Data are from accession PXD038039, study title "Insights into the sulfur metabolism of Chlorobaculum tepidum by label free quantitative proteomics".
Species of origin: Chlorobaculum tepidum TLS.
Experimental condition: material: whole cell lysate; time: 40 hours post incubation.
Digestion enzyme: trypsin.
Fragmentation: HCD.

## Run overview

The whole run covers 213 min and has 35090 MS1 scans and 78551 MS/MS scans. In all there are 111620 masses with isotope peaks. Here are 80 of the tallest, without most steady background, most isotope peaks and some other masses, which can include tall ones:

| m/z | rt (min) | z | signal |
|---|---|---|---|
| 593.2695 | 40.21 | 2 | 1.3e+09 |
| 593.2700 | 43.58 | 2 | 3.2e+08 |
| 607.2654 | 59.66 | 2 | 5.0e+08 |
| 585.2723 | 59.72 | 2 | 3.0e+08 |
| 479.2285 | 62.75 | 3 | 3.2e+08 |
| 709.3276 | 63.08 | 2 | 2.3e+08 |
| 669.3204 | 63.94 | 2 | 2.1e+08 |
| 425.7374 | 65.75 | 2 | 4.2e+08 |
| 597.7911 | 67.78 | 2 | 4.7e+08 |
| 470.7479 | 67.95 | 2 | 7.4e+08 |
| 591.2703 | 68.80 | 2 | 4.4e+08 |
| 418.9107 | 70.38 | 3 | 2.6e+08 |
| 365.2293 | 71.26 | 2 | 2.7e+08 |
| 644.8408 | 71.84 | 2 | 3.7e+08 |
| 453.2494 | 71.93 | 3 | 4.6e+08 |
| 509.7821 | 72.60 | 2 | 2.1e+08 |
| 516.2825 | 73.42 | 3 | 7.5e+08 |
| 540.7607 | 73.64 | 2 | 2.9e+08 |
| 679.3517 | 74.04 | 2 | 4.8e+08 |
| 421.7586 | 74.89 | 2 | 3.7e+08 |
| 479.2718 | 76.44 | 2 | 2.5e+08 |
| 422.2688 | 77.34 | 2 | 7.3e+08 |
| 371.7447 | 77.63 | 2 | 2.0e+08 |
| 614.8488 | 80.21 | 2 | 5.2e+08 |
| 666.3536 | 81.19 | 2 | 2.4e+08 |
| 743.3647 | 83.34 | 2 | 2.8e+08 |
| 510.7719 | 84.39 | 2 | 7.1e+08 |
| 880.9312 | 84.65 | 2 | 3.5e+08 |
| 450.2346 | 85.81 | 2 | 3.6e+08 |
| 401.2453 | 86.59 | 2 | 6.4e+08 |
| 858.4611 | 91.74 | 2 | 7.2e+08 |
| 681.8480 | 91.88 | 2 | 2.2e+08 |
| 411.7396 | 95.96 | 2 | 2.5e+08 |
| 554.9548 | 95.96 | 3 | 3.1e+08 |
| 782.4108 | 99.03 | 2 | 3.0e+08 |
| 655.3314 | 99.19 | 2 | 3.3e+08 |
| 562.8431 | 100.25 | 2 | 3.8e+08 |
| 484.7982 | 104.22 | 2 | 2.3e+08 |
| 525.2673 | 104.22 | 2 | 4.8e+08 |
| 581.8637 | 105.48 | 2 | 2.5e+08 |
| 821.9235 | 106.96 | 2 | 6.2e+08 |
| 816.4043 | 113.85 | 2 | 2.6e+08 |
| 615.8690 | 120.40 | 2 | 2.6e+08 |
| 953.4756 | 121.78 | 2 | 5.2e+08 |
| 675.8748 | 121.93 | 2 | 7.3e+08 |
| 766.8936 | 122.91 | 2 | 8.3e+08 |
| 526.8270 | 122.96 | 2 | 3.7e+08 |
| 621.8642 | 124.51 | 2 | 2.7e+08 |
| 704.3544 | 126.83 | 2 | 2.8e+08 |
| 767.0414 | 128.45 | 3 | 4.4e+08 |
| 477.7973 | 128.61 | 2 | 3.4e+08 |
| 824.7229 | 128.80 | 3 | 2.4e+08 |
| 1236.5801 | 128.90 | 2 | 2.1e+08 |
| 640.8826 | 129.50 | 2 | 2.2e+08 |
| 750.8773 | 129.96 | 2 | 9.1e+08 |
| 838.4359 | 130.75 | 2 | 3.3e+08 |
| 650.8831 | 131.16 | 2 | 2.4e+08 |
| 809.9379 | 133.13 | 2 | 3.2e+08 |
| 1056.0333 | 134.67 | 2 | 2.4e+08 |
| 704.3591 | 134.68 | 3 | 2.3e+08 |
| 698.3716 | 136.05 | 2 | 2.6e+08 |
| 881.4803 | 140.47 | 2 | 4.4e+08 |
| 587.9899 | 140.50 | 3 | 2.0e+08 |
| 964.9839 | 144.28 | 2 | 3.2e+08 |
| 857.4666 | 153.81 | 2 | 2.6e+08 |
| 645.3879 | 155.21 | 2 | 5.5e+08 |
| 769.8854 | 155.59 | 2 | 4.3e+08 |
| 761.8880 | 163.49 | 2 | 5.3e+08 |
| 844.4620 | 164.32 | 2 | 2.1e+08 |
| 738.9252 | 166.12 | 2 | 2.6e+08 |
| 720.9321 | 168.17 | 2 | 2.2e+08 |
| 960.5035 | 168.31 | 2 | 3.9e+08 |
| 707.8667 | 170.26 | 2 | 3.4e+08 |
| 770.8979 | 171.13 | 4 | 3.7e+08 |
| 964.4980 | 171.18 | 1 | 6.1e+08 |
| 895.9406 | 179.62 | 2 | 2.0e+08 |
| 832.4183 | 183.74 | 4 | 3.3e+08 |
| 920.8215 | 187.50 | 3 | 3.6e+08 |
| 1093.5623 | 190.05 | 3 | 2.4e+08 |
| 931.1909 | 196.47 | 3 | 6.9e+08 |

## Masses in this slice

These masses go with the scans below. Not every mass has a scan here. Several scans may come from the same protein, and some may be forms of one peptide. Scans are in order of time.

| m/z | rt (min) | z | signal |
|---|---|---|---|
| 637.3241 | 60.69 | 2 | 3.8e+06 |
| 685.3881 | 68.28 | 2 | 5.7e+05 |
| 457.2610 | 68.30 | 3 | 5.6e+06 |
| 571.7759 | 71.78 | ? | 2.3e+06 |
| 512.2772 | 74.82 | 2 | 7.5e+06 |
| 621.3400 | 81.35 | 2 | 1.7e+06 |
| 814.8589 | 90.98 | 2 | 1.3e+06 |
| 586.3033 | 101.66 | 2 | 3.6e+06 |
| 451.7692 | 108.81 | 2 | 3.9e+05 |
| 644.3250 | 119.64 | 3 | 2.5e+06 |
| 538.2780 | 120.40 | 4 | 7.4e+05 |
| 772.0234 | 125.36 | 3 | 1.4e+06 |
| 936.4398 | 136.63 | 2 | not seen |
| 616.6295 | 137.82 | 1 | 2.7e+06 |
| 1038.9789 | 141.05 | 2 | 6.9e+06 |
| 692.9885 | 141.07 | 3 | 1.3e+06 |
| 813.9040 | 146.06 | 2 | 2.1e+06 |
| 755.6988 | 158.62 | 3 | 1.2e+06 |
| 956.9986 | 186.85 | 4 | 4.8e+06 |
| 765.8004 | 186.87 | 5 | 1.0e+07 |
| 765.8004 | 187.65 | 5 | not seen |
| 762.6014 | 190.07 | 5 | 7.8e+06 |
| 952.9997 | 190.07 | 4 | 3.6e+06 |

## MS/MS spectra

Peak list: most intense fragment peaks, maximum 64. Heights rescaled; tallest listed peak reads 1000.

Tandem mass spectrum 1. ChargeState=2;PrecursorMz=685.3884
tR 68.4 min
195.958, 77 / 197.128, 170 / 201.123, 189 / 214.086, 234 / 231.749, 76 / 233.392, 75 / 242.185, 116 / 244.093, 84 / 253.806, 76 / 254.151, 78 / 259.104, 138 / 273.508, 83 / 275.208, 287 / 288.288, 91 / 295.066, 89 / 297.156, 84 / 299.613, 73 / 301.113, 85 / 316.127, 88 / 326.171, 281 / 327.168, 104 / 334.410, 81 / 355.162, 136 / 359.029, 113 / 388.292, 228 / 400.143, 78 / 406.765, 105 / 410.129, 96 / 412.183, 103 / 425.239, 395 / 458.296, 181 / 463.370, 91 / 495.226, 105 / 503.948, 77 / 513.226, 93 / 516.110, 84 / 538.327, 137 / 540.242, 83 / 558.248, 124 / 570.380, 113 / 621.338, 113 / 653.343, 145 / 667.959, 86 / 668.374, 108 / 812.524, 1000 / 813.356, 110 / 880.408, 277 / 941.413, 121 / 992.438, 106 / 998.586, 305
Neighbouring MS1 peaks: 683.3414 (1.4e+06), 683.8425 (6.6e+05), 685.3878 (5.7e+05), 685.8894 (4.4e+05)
Ion assignments:
- y2, 275.208
- y3, 388.292
- y7, 812.524
- y7^2, 406.765
- y9, 998.586
- b6, 558.248
- b4-NH3, 355.162
- b5-NH3, 412.183
- b6-H2O, 540.242
- int(GSN), 259.104
- int(NGE), 301.113
- int(GSNG), 316.127
- int(EPV), 326.171
- int(PVEV), 425.239
- int(PVEVI), 538.327
Ranking:
* LGSNGEPVEVIKK, 0.90
From: Ribonuclease R (rnr, Q8KF23)

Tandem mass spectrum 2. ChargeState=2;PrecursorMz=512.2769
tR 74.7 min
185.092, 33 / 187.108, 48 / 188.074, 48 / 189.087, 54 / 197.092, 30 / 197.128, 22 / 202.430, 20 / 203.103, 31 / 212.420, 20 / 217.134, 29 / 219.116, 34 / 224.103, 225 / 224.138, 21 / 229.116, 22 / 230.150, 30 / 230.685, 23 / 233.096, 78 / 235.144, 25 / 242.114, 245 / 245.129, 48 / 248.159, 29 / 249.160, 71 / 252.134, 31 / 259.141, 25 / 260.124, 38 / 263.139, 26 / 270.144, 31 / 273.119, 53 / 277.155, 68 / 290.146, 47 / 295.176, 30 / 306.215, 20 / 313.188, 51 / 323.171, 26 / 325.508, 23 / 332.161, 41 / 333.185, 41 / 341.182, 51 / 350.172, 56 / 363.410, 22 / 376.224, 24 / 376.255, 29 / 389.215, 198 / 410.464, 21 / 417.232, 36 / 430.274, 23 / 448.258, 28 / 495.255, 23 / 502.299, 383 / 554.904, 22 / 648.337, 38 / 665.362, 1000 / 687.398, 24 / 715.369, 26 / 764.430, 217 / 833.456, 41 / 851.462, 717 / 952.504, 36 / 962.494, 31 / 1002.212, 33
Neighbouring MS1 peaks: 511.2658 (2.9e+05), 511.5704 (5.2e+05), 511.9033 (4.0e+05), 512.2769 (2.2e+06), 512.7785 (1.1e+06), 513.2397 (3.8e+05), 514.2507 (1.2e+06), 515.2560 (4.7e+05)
Ion assignments:
- y2, 290.146
- y3, 389.215
- y4, 502.299
- y5, 665.362
- y5^2, 333.185
- y6, 764.430
- y7, 851.462
- y8, 952.504
- b3, 260.124
- y2-NH3, 273.119
- y5-NH3, 648.337
- y7-H2O, 833.456
- y7-H2O^2, 417.232
- b3-H2O, 242.114
- b4-H2O, 341.182
- int(SV), 187.108
- int(TS), 189.087
- int(VY-CO), 235.144
- int(YL-CO), 249.160
- int(VY), 263.139
- int(YL), 277.155
- int(SVY-H2O), 332.161
- int(SVY), 350.172
- int(VYL), 376.224
Ranking:
* ATSVYLVDR, 0.99
From: Ribonuclease R (rnr, Q8KF23)

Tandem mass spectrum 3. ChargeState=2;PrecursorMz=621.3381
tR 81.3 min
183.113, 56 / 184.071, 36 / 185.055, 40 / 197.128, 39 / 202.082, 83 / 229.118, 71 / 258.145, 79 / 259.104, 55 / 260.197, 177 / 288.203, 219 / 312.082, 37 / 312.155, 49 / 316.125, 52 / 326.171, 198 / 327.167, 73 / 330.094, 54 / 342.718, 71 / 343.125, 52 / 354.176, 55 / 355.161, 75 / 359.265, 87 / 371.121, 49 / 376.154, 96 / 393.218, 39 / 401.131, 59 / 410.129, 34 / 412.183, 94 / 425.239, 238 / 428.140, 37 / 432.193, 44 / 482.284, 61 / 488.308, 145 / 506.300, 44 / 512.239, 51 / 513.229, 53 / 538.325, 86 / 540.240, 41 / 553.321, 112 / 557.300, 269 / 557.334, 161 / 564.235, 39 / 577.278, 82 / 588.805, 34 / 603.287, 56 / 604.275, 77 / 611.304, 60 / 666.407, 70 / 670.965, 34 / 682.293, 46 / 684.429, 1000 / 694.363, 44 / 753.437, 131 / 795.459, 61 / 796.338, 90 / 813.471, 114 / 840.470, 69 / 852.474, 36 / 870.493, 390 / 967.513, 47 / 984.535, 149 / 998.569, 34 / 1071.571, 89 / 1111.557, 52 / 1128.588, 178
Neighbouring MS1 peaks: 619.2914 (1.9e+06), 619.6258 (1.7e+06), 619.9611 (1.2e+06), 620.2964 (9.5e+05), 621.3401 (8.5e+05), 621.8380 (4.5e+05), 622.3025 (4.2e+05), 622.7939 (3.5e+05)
Relative to scan 1, this peptide measures about 128.10 Da lighter. Moved by the same mass, divided by the ion's charge: that scan's y3 to 260.197 (y2 here), y7 to 684.429 (y6 here), y7^2 to 342.718 (y6^2 here), y9 to 870.493 (y8 here).
Ion assignments:
- y2, 260.197
- y3, 359.265
- y4, 488.308
- y6, 684.429
- y6^2, 342.718
- y7, 813.471
- y8, 870.493
- y9, 984.535
- y10, 1071.571
- y11, 1128.588
- b3, 258.145
- y7-H2O, 795.459
- y8-H2O, 852.474
- y9-NH3, 967.513
- y11-NH3, 1111.557
- b4-H2O, 354.176
- b4-NH3, 355.161
- b5-NH3, 412.183
- b6-H2O, 540.240
- int(SN-H2O), 184.071
- int(PV), 197.128
- int(SN), 202.082
- int(VE), 229.118
- int(GSN), 259.104
- int(GSNG), 316.125
- int(EPV), 326.171
- int(PVEV), 425.239
- int(PVEVI), 538.325
Ranking:
* LGSNGEPVEVIK, 0.99
From: Ribonuclease R (rnr, Q8KF23)

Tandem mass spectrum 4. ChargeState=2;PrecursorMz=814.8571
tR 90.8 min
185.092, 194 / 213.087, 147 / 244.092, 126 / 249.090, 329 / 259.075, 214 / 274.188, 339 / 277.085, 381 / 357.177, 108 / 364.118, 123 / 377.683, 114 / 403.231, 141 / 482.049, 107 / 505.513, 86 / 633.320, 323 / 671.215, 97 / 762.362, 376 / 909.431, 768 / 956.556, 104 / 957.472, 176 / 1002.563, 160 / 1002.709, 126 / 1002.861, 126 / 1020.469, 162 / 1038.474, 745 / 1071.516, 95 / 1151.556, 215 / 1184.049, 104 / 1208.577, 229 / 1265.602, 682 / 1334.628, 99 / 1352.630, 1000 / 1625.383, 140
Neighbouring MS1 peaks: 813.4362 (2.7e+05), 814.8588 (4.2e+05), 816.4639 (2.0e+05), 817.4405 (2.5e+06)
Ion assignments:
- y2, 274.188
- y3, 403.231
- y5, 633.320
- y6, 762.362
- y7, 909.431
- y8, 1038.474
- y9, 1151.556
- y10, 1208.577
- y11, 1265.602
- y12, 1352.630
- b2, 277.085
- b3, 364.118
- y8-H2O, 1020.469
- y12-H2O, 1334.628
- b2-CH4SO, 213.087
- b2-H2O, 259.075
- a2, 249.090
- int(GGLE), 357.177
Ranking:
* M[+15.9949]ESGGLEFETEEVR, 0.99
From: Ribonuclease R (rnr, Q8KF23)

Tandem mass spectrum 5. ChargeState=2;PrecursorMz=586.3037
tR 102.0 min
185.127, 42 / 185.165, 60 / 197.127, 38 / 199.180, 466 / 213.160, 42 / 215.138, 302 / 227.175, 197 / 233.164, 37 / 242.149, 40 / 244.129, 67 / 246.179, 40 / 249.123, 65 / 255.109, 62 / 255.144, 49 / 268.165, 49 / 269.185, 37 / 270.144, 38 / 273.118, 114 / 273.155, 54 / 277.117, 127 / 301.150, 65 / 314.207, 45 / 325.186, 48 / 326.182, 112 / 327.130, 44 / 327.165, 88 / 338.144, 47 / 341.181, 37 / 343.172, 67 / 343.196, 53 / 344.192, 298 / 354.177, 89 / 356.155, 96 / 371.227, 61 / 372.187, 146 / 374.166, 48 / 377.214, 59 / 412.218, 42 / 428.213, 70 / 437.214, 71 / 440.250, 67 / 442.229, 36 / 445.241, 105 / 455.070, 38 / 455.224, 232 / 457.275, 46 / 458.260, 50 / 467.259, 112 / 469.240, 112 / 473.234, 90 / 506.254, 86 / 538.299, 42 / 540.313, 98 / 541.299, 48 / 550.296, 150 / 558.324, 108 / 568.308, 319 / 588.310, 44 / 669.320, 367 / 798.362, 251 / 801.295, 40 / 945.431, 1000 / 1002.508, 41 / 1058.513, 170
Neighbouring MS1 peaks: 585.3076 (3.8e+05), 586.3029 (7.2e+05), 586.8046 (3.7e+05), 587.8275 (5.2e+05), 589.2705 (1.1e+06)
Ion assignments:
- y3, 377.214
- y4, 506.254
- y5, 669.320
- y6, 798.362
- y7, 945.431
- y8, 1058.513
- b2, 227.175
- a2, 199.180
Ranking:
* ILFEYETTR, 0.99
From: Ribonuclease R (rnr, Q8KF23)

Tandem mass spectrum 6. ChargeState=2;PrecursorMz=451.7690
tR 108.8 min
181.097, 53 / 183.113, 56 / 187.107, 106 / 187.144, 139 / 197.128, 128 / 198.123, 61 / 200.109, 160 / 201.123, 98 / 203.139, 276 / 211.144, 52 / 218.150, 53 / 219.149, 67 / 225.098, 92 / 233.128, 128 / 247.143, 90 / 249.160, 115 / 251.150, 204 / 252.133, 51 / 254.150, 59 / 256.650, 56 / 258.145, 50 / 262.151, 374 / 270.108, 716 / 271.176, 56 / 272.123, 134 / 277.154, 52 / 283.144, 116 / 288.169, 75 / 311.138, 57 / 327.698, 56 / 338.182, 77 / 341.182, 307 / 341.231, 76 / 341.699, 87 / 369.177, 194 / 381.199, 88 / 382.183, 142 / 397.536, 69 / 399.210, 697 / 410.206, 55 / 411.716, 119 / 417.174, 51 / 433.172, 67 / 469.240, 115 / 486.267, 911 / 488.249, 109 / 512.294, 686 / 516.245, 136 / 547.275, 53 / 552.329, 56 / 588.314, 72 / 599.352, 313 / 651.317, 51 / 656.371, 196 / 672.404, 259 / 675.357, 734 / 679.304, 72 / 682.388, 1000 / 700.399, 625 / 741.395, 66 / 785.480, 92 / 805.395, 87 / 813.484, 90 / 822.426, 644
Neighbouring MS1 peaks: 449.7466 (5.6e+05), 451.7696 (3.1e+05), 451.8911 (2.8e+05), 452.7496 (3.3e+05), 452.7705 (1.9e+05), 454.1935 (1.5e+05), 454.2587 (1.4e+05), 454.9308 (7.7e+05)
Ion assignments:
- y2, 203.139
- b4, 486.267
- b5, 599.352
- b6, 700.399
- b7, 813.484
- b4-NH3, 469.240
- b6-H2O, 682.388
- b6-H2O^2, 341.699
- a6, 672.404
Ranking:
* RTIDLTLA, 0.95
From: Ribonuclease R (rnr, Q8KF23)

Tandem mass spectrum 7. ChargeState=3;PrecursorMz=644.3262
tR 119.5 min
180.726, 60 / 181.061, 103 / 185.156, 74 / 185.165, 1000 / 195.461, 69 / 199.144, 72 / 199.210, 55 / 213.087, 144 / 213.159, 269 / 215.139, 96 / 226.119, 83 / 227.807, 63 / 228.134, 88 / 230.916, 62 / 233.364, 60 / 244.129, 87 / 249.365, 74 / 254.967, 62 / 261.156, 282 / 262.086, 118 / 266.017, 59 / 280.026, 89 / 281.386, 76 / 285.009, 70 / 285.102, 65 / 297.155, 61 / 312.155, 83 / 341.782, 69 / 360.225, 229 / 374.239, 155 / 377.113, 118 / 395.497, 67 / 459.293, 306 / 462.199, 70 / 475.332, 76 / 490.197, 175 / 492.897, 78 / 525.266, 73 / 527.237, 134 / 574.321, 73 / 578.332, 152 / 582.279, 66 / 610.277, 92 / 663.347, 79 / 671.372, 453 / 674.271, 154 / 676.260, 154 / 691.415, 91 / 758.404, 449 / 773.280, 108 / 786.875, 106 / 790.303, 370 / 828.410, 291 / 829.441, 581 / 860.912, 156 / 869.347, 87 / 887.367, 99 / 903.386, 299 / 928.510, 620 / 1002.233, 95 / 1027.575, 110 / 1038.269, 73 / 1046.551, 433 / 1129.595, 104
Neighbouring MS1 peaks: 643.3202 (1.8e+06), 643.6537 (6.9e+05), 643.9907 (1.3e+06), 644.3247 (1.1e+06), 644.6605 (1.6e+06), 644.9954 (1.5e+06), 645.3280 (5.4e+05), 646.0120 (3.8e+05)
Ion assignments:
- y4, 360.225
- y5, 459.293
- y6, 574.321
- y7, 671.372
- y8, 758.404
- y9, 829.441
- y10, 928.510
- y11, 1027.575
- b2, 262.086
- b3, 377.113
- b4, 490.197
- b6, 676.260
- b7, 790.303
- b8, 903.386
- b7-NH3, 773.280
- a4, 462.199
- int(LV-CO), 185.165
- int(VV), 199.144
- int(PD), 213.087
- int(LV), 213.159
- int(NL), 228.134
- int(PDV), 312.155
- int(PDVGGV), 525.266
Ranking:
* NM[+15.9949]DIADNLVVASPDVGGVK as its M+1 isotope, 0.99
From: Ribose-phosphate pyrophosphokinase (prs, Q8KCQ2)

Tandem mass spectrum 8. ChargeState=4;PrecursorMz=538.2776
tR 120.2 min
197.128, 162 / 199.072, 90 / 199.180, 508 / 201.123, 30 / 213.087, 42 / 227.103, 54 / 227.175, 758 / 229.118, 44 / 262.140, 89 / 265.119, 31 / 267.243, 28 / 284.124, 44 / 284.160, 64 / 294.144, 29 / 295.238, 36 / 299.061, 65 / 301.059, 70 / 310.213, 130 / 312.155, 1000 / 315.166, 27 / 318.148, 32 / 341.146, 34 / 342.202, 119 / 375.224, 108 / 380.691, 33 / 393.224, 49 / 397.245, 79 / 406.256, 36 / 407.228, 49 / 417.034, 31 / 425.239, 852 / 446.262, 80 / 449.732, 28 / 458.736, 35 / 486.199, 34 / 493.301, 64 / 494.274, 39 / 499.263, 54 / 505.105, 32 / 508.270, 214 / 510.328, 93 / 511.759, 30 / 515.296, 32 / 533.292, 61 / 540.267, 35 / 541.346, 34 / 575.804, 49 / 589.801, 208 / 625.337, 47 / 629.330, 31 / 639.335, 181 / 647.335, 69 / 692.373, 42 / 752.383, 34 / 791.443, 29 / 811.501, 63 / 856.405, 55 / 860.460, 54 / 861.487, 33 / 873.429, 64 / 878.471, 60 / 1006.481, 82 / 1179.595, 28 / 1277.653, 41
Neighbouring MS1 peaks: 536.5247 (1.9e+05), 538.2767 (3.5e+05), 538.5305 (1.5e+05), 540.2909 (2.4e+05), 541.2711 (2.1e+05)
Ion assignments:
- y2, 262.140
- y3, 375.224
- y4, 446.262
- y5, 533.292
- y6, 647.335
- y8, 873.429
- b4, 393.224
- b7, 692.373
- b8, 791.443
- b9, 878.471
- b10^2, 508.270
- b11^2, 589.801
- b12, 1277.653
- b12^2, 639.335
- b14^2, 752.383
- y6-H2O, 629.330
- y6-H2O^2, 315.166
- y8-NH3, 856.405
- b9-H2O, 860.460
- b10-H2O^2, 499.263
- int(PEN), 341.146
Ranking:
* VGVHIADVSHYVPENSALDK, 0.99
From: Ribonuclease R (rnr, Q8KF23)

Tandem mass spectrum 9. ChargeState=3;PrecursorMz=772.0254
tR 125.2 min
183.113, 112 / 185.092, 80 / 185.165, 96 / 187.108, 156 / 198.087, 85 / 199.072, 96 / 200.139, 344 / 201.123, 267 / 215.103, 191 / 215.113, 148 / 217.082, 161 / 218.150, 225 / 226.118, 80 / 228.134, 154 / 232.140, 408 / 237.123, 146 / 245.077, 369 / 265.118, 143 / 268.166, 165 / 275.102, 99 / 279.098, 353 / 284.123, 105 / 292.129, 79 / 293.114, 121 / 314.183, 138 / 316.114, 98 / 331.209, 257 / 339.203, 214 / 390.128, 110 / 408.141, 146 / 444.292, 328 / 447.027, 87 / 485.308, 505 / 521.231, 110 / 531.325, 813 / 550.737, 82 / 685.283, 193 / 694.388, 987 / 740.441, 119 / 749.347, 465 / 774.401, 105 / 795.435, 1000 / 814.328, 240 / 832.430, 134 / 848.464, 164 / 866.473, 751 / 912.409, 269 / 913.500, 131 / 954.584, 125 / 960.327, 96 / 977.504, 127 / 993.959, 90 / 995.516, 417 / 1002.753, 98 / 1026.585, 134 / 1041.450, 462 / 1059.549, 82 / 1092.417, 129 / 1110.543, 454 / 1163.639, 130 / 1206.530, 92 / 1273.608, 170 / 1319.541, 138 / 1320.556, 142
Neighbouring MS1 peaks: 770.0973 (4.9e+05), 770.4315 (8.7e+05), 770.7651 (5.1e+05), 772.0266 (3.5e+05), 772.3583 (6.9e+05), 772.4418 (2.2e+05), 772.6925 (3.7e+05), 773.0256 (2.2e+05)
Ion assignments:
- y2, 232.140
- y3, 331.209
- y4, 444.292
- y5, 531.325
- y6, 694.388
- y7, 795.435
- y8, 866.473
- y9, 995.516
- y10, 1110.543
- y11, 1273.608
- b2, 228.134
- b6, 749.347
- b7, 912.409
- b8, 1041.450
- b8^2, 521.231
- b10, 1319.541
- y2-NH3, 215.113
- y3-NH3, 314.183
- y8-H2O, 848.464
- y9-H2O, 977.504
- b3-NH3, 339.203
- a2, 200.139
- int(SL-H2O), 183.113
- int(SL), 201.123
- int(DE-CO), 217.082
- int(TY-CO), 237.123
- int(DE), 245.077
- int(TY), 265.118
- int(YE-H2O), 275.102
- int(DY), 279.098
- int(YE), 293.114
- int(DEA), 316.114
- int(EYD-H2O), 390.128
- int(EYD), 408.141
- b10+i, 1320.556
Ranking:
* NLKDDYYEYDEATYSLVGR, 0.99
From: Ribonuclease R (rnr, Q8KF23)

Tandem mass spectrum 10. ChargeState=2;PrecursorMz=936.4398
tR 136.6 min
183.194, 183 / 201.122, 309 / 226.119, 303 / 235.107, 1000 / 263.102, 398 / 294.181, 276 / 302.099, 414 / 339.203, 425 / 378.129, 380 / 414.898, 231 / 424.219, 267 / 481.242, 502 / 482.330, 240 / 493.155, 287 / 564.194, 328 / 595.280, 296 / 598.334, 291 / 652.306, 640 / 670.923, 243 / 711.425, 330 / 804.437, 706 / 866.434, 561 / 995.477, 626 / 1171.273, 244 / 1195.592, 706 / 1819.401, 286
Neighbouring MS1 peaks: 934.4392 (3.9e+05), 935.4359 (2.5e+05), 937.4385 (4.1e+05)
Ion assignments:
- y4, 424.219
- y5, 481.242
- y6, 595.280
- y7, 652.306
- y9, 866.434
- y10, 995.477
- y12, 1195.592
- b2, 263.102
- b3, 378.129
- b4, 493.155
- b5, 564.194
- a2, 235.107
- int(LS), 201.122
- int(DDA), 302.099
Ranking:
* DFDDALSIETLGNGGGYK, 0.99
From: Ribonuclease R (rnr, Q8KF23)

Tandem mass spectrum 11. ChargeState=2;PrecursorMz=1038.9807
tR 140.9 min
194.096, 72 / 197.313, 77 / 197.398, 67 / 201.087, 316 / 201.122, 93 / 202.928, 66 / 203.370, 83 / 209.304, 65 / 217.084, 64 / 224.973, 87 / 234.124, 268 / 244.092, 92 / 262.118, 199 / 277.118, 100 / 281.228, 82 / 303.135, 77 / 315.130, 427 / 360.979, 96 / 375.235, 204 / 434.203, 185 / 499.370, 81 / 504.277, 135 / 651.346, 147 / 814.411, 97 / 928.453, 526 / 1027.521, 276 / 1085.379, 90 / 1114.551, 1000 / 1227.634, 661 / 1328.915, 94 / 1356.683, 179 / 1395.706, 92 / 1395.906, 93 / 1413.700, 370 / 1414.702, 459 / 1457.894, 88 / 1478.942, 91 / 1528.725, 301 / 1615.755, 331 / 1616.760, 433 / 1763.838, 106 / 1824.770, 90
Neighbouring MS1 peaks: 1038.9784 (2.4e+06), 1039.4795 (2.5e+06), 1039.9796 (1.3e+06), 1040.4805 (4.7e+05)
Ion assignments:
- y3, 375.235
- y4, 504.277
- y5, 651.346
- y6, 814.411
- y7, 928.453
- y8, 1027.521
- y9, 1114.551
- y10, 1227.634
- y11, 1356.683
- y12, 1413.700
- y13, 1528.725
- y14, 1615.755
- b2, 201.087
- b3, 315.130
- int(IS), 201.122
- int(ES), 217.084
- int(NF-CO), 234.124
- int(EN), 244.092
- int(NF), 262.118
- int(FE), 277.118
- y12+i, 1414.702
- y14+i, 1616.760
Ranking:
* AENFSDGEISVNYFESIR, 0.99
From: Ribose-phosphate pyrophosphokinase (prs, Q8KCQ2)

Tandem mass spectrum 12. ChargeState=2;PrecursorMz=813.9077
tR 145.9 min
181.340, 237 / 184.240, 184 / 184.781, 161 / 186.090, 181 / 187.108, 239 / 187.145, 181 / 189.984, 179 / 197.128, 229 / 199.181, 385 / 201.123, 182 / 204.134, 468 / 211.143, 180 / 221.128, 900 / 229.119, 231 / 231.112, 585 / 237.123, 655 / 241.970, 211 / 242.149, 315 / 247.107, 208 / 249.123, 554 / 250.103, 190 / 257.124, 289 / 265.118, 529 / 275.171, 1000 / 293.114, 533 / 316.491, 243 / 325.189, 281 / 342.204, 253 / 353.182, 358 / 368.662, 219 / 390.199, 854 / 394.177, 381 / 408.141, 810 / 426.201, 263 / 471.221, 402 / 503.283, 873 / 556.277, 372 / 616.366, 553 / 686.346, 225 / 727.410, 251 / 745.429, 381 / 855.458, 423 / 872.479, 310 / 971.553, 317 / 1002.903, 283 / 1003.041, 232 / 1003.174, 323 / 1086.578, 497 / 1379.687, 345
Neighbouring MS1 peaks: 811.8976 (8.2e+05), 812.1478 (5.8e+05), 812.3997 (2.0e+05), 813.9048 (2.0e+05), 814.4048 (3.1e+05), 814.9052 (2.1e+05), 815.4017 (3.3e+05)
Ion assignments:
- y2, 204.134
- y3, 275.171
- y4, 390.199
- y5, 503.283
- y6, 616.366
- y8, 872.479
- y9, 971.553
- y10, 1086.578
- b2, 249.123
- y2-NH3, 187.108
- y8-NH3, 855.458
- b2-H2O, 231.112
- b3-H2O, 394.177
- a2, 221.128
- int(LD-CO), 201.123
- int(LD), 229.119
- int(TY-CO), 237.123
- int(QI), 242.149
- int(TY-H2O), 247.107
- int(QQ), 257.124
- int(TY), 265.118
- int(YE), 293.114
- int(ILD), 342.204
- int(YED), 408.141
- int(DVQQ), 471.221
Ranking:
* FTYEDVQQILDAGK, 0.99
From: Ribonuclease R (rnr, Q8KF23)

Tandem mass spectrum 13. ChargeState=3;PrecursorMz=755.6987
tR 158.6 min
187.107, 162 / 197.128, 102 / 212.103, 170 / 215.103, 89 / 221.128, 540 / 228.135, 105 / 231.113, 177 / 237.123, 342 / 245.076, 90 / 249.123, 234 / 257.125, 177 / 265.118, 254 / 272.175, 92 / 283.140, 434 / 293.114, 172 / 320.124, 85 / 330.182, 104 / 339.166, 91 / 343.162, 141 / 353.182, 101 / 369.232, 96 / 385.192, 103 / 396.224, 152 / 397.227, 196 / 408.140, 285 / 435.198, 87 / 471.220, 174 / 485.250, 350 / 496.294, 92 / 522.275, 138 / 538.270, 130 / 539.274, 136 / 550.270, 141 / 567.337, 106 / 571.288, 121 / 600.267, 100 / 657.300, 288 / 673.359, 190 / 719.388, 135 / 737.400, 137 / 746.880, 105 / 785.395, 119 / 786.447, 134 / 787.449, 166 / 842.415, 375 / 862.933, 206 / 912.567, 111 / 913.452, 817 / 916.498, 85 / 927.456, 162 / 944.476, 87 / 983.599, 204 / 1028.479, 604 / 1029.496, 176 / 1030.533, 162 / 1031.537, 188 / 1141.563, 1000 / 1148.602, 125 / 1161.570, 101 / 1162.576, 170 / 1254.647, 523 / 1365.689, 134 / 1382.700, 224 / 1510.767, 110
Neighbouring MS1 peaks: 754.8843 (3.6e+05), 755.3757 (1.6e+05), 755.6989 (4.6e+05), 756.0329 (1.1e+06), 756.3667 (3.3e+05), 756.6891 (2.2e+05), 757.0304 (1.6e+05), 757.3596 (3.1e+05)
Relative to scan 12, this peptide measures about 638.27 Da heavier. Recurring here: scan 12's b2. Moved by the same mass: that scan's y2 to 842.415 (y7 here), y3 to 913.452 (y8 here), y4 to 1028.479 (y9 here), y5 to 1141.563 (y10 here), y6 to 1254.647 (y11 here).
Ion assignments:
- y3, 485.250
- y5, 657.300
- y6, 785.395
- y7, 842.415
- y8, 913.452
- y9, 1028.479
- y10, 1141.563
- y10^2, 571.288
- y11, 1254.647
- y12, 1382.700
- y13, 1510.767
- y15^2, 862.933
- y16^2, 927.456
- b2, 249.123
- y12-NH3, 1365.689
- y13-H2O^2, 746.880
- b2-H2O, 231.113
- a2, 221.128
- int(DV-CO), 187.107
- int(DV), 215.103
- int(VQ), 228.135
- int(TY-CO), 237.123
- int(ED), 245.076
- int(QQ), 257.125
- int(TY), 265.118
- int(YE), 293.114
- int(DVQ), 343.162
- int(YED), 408.140
- int(DVQQ), 471.220
Ranking:
* FTYEDVQQILDAGKGDYFR, 0.99
From: Ribonuclease R (rnr, Q8KF23)

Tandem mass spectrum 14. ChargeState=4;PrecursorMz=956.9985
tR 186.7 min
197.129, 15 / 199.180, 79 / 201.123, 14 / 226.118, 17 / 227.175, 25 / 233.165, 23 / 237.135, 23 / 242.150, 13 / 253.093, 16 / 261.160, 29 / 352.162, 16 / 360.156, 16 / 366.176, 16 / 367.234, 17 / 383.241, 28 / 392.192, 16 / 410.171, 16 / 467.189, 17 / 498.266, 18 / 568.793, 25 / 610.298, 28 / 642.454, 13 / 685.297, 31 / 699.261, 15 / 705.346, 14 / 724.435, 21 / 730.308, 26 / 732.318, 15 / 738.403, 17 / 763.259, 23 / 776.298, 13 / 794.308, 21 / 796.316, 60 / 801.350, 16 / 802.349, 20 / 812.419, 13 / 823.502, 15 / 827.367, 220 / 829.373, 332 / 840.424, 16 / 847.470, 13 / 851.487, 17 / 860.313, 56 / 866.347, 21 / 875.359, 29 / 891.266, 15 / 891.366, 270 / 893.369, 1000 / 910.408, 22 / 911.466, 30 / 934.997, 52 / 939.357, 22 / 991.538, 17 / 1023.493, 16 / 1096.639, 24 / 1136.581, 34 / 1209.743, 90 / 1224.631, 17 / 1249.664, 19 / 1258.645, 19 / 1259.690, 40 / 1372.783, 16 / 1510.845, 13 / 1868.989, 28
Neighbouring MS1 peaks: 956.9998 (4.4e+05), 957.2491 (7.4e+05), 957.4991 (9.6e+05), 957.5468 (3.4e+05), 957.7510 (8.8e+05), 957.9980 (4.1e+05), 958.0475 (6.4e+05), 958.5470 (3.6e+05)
Ion assignments:
- y3, 383.241
- y4, 498.266
- y6, 724.435
- y6^3, 242.150
- y7, 823.502
- y10, 1096.639
- y11, 1259.690
- y12, 1372.783
- y16, 1868.989
- y16^2, 934.997
- y17^2, 991.538
- y21^2, 1224.631
- b2, 227.175
- b7, 840.424
- b8, 911.466
- b10, 1136.581
- b10^2, 568.793
- b11, 1249.664
- b8-CH4SO, 847.470
- a2, 199.180
Ranking:
* ILTM[+15.9949]DLHAPQIQGFFDIPFDHLYSSVVLIDHVK, 0.90
From: Ribose-phosphate pyrophosphokinase (prs, Q8KCQ2)

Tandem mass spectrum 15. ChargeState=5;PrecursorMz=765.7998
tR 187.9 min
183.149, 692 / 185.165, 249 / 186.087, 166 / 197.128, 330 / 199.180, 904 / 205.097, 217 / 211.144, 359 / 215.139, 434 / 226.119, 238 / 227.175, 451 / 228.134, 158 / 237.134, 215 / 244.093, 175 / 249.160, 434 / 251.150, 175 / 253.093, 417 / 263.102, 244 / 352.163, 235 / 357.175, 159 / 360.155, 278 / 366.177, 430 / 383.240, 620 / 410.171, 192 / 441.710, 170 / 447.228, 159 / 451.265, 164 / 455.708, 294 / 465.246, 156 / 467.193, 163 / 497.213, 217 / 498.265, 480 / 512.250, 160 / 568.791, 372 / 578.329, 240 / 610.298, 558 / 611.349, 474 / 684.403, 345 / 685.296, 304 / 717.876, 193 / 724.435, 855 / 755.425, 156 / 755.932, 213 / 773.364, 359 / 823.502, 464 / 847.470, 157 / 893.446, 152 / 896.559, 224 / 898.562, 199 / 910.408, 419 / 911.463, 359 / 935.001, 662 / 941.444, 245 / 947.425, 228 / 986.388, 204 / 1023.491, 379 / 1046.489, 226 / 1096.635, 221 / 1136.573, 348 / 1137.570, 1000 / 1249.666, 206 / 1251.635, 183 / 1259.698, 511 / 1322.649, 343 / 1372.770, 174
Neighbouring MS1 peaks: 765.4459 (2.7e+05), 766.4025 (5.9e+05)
Same neutral mass as scan 14, at another charge. Recurring here: scan 14's y3, y4, y6, y7, y10, y11, y12 and y16^2.
Ion assignments:
- y3, 383.240
- y4, 498.265
- y5, 611.349
- y6, 724.435
- y7, 823.502
- y10, 1096.635
- y11, 1259.698
- y12, 1372.770
- y13^2, 755.425
- y16^2, 935.001
- b2, 227.175
- b8, 911.463
- b10, 1136.573
- b10^2, 568.791
- b11, 1249.666
- b13^2, 717.876
- b8-CH4SO, 847.470
- b8-H2O, 893.446
- b8-H2O^2, 447.228
- a2, 199.180
- int(GFF), 352.163
- int(PFD), 360.155
- int(DLH), 366.177
- int(FFD), 410.171
- int(IDHV), 465.246
- int(GFFD), 467.193
- int(PFDH), 497.213
- int(PFDHL), 610.298
- int(PFDHLY), 773.364
- y13^2+i, 755.932
Ranking:
* ILTM[+15.9949]DLHAPQIQGFFDIPFDHLYSSVVLIDHVK, 0.90
From: Ribose-phosphate pyrophosphokinase (prs, Q8KCQ2)

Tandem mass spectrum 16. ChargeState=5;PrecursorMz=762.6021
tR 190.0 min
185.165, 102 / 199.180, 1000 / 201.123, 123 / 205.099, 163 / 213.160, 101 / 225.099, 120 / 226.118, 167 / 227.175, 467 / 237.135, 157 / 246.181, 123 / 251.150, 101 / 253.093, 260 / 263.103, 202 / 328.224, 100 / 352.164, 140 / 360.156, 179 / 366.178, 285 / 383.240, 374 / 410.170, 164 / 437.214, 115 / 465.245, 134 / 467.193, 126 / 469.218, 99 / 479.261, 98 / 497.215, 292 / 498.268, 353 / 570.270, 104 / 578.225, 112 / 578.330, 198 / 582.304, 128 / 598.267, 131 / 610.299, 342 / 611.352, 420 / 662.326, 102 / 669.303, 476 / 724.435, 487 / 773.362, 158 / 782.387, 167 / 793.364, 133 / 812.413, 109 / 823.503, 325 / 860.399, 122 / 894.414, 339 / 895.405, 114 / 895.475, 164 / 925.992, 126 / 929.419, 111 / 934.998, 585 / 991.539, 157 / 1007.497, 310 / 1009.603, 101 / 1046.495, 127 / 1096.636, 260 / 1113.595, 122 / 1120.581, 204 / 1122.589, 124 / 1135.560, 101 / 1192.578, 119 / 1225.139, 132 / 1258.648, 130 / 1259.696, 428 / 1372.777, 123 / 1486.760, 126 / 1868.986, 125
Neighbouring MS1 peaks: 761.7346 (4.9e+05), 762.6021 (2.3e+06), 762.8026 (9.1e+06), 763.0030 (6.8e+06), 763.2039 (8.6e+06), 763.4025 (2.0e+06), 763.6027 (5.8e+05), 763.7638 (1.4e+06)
Relative to scan 15, the neutral mass is about 15.99 Da lighter. Recurring here: scan 15's y4, y5, y6, y7, y10, y11, y12 and y16^2. Shifted by that mass: scan 15's b8 to 895.475, b10 to 1120.581.
Ion assignments:
- y2, 246.181
- y3, 383.240
- y4, 498.268
- y5, 611.352
- y6, 724.435
- y7, 823.503
- y9, 1009.603
- y10, 1096.636
- y11, 1259.696
- y12, 1372.777
- y16, 1868.986
- y16^2, 934.998
- y17^2, 991.539
- y19^2, 1122.589
- b2, 227.175
- b3, 328.224
- b8, 895.475
- b10, 1120.581
- y16-H2O^2, 925.992
- a2, 199.180
- int(VL-CO), 185.165
- int(GF), 205.099
- int(VL), 213.160
- int(DH-CO), 225.099
- int(PQ), 226.118
- int(HV), 237.135
- int(LH), 251.150
- int(DH), 253.093
- int(FD), 263.103
- int(GFF), 352.164
- int(MDL), 360.156
- int(DLH), 366.178
- int(FFD), 410.170
- int(DLHA), 437.214
- int(IDHV), 465.245
- int(GFFD), 467.193
- int(LIDH), 479.261
- int(MDLH), 497.215
- int(PFDHL), 610.299
- int(PFDHLY), 773.362
Ranking:
* ILTMDLHAPQIQGFFDIPFDHLYSSVVLIDHVK, 0.99
From: Ribose-phosphate pyrophosphokinase (prs, Q8KCQ2)

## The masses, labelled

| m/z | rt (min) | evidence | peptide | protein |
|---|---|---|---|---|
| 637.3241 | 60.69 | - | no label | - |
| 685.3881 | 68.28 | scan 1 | LGSNGEPVEVIKK | rnr |
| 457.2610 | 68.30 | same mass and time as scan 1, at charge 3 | LGSNGEPVEVIKK | rnr |
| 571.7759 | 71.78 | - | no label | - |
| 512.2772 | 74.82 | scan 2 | ATSVYLVDR | rnr |
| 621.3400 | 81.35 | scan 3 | LGSNGEPVEVIK | rnr |
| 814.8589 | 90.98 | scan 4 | M[+15.9949]ESGGLEFETEEVR | rnr |
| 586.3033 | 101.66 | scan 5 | ILFEYETTR | rnr |
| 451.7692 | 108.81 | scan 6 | RTIDLTLA | rnr |
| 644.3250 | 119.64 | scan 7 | NM[+15.9949]DIADNLVVASPDVGGVK as its M+1 isotope | prs |
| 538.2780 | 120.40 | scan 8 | VGVHIADVSHYVPENSALDK | rnr |
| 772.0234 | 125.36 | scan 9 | NLKDDYYEYDEATYSLVGR | rnr |
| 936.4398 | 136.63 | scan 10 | DFDDALSIETLGNGGGYK | rnr |
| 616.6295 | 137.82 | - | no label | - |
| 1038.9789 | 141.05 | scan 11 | AENFSDGEISVNYFESIR | prs |
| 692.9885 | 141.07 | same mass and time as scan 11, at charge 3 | AENFSDGEISVNYFESIR | prs |
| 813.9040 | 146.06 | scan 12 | FTYEDVQQILDAGK | rnr |
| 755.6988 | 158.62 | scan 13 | FTYEDVQQILDAGKGDYFR | rnr |
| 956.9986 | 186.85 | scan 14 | ILTM[+15.9949]DLHAPQIQGFFDIPFDHLYSSVVLIDHVK | prs |
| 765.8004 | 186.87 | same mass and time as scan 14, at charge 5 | ILTM[+15.9949]DLHAPQIQGFFDIPFDHLYSSVVLIDHVK | prs |
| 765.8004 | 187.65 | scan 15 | ILTM[+15.9949]DLHAPQIQGFFDIPFDHLYSSVVLIDHVK | prs |
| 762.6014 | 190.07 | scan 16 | ILTMDLHAPQIQGFFDIPFDHLYSSVVLIDHVK | prs |
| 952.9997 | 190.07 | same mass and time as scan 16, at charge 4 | ILTMDLHAPQIQGFFDIPFDHLYSSVVLIDHVK | prs |

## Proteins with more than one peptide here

- Scans 1, 2, 3, 4, 5, 6, 8, 9, 10, 12 and 13: 11 peptides of Ribonuclease R (rnr, Q8KF23). These scans cover residues 267-304, 310-318, 371-389, 406-419, 422-434, 578-586, 671-689 and 713-720 of its 720 residues.
- Scans 7, 11, 14, 15 and 16: 3 peptides of Ribose-phosphate pyrophosphokinase (prs, Q8KCQ2). These scans cover residues 33-50 and 124-175 of its 323 residues.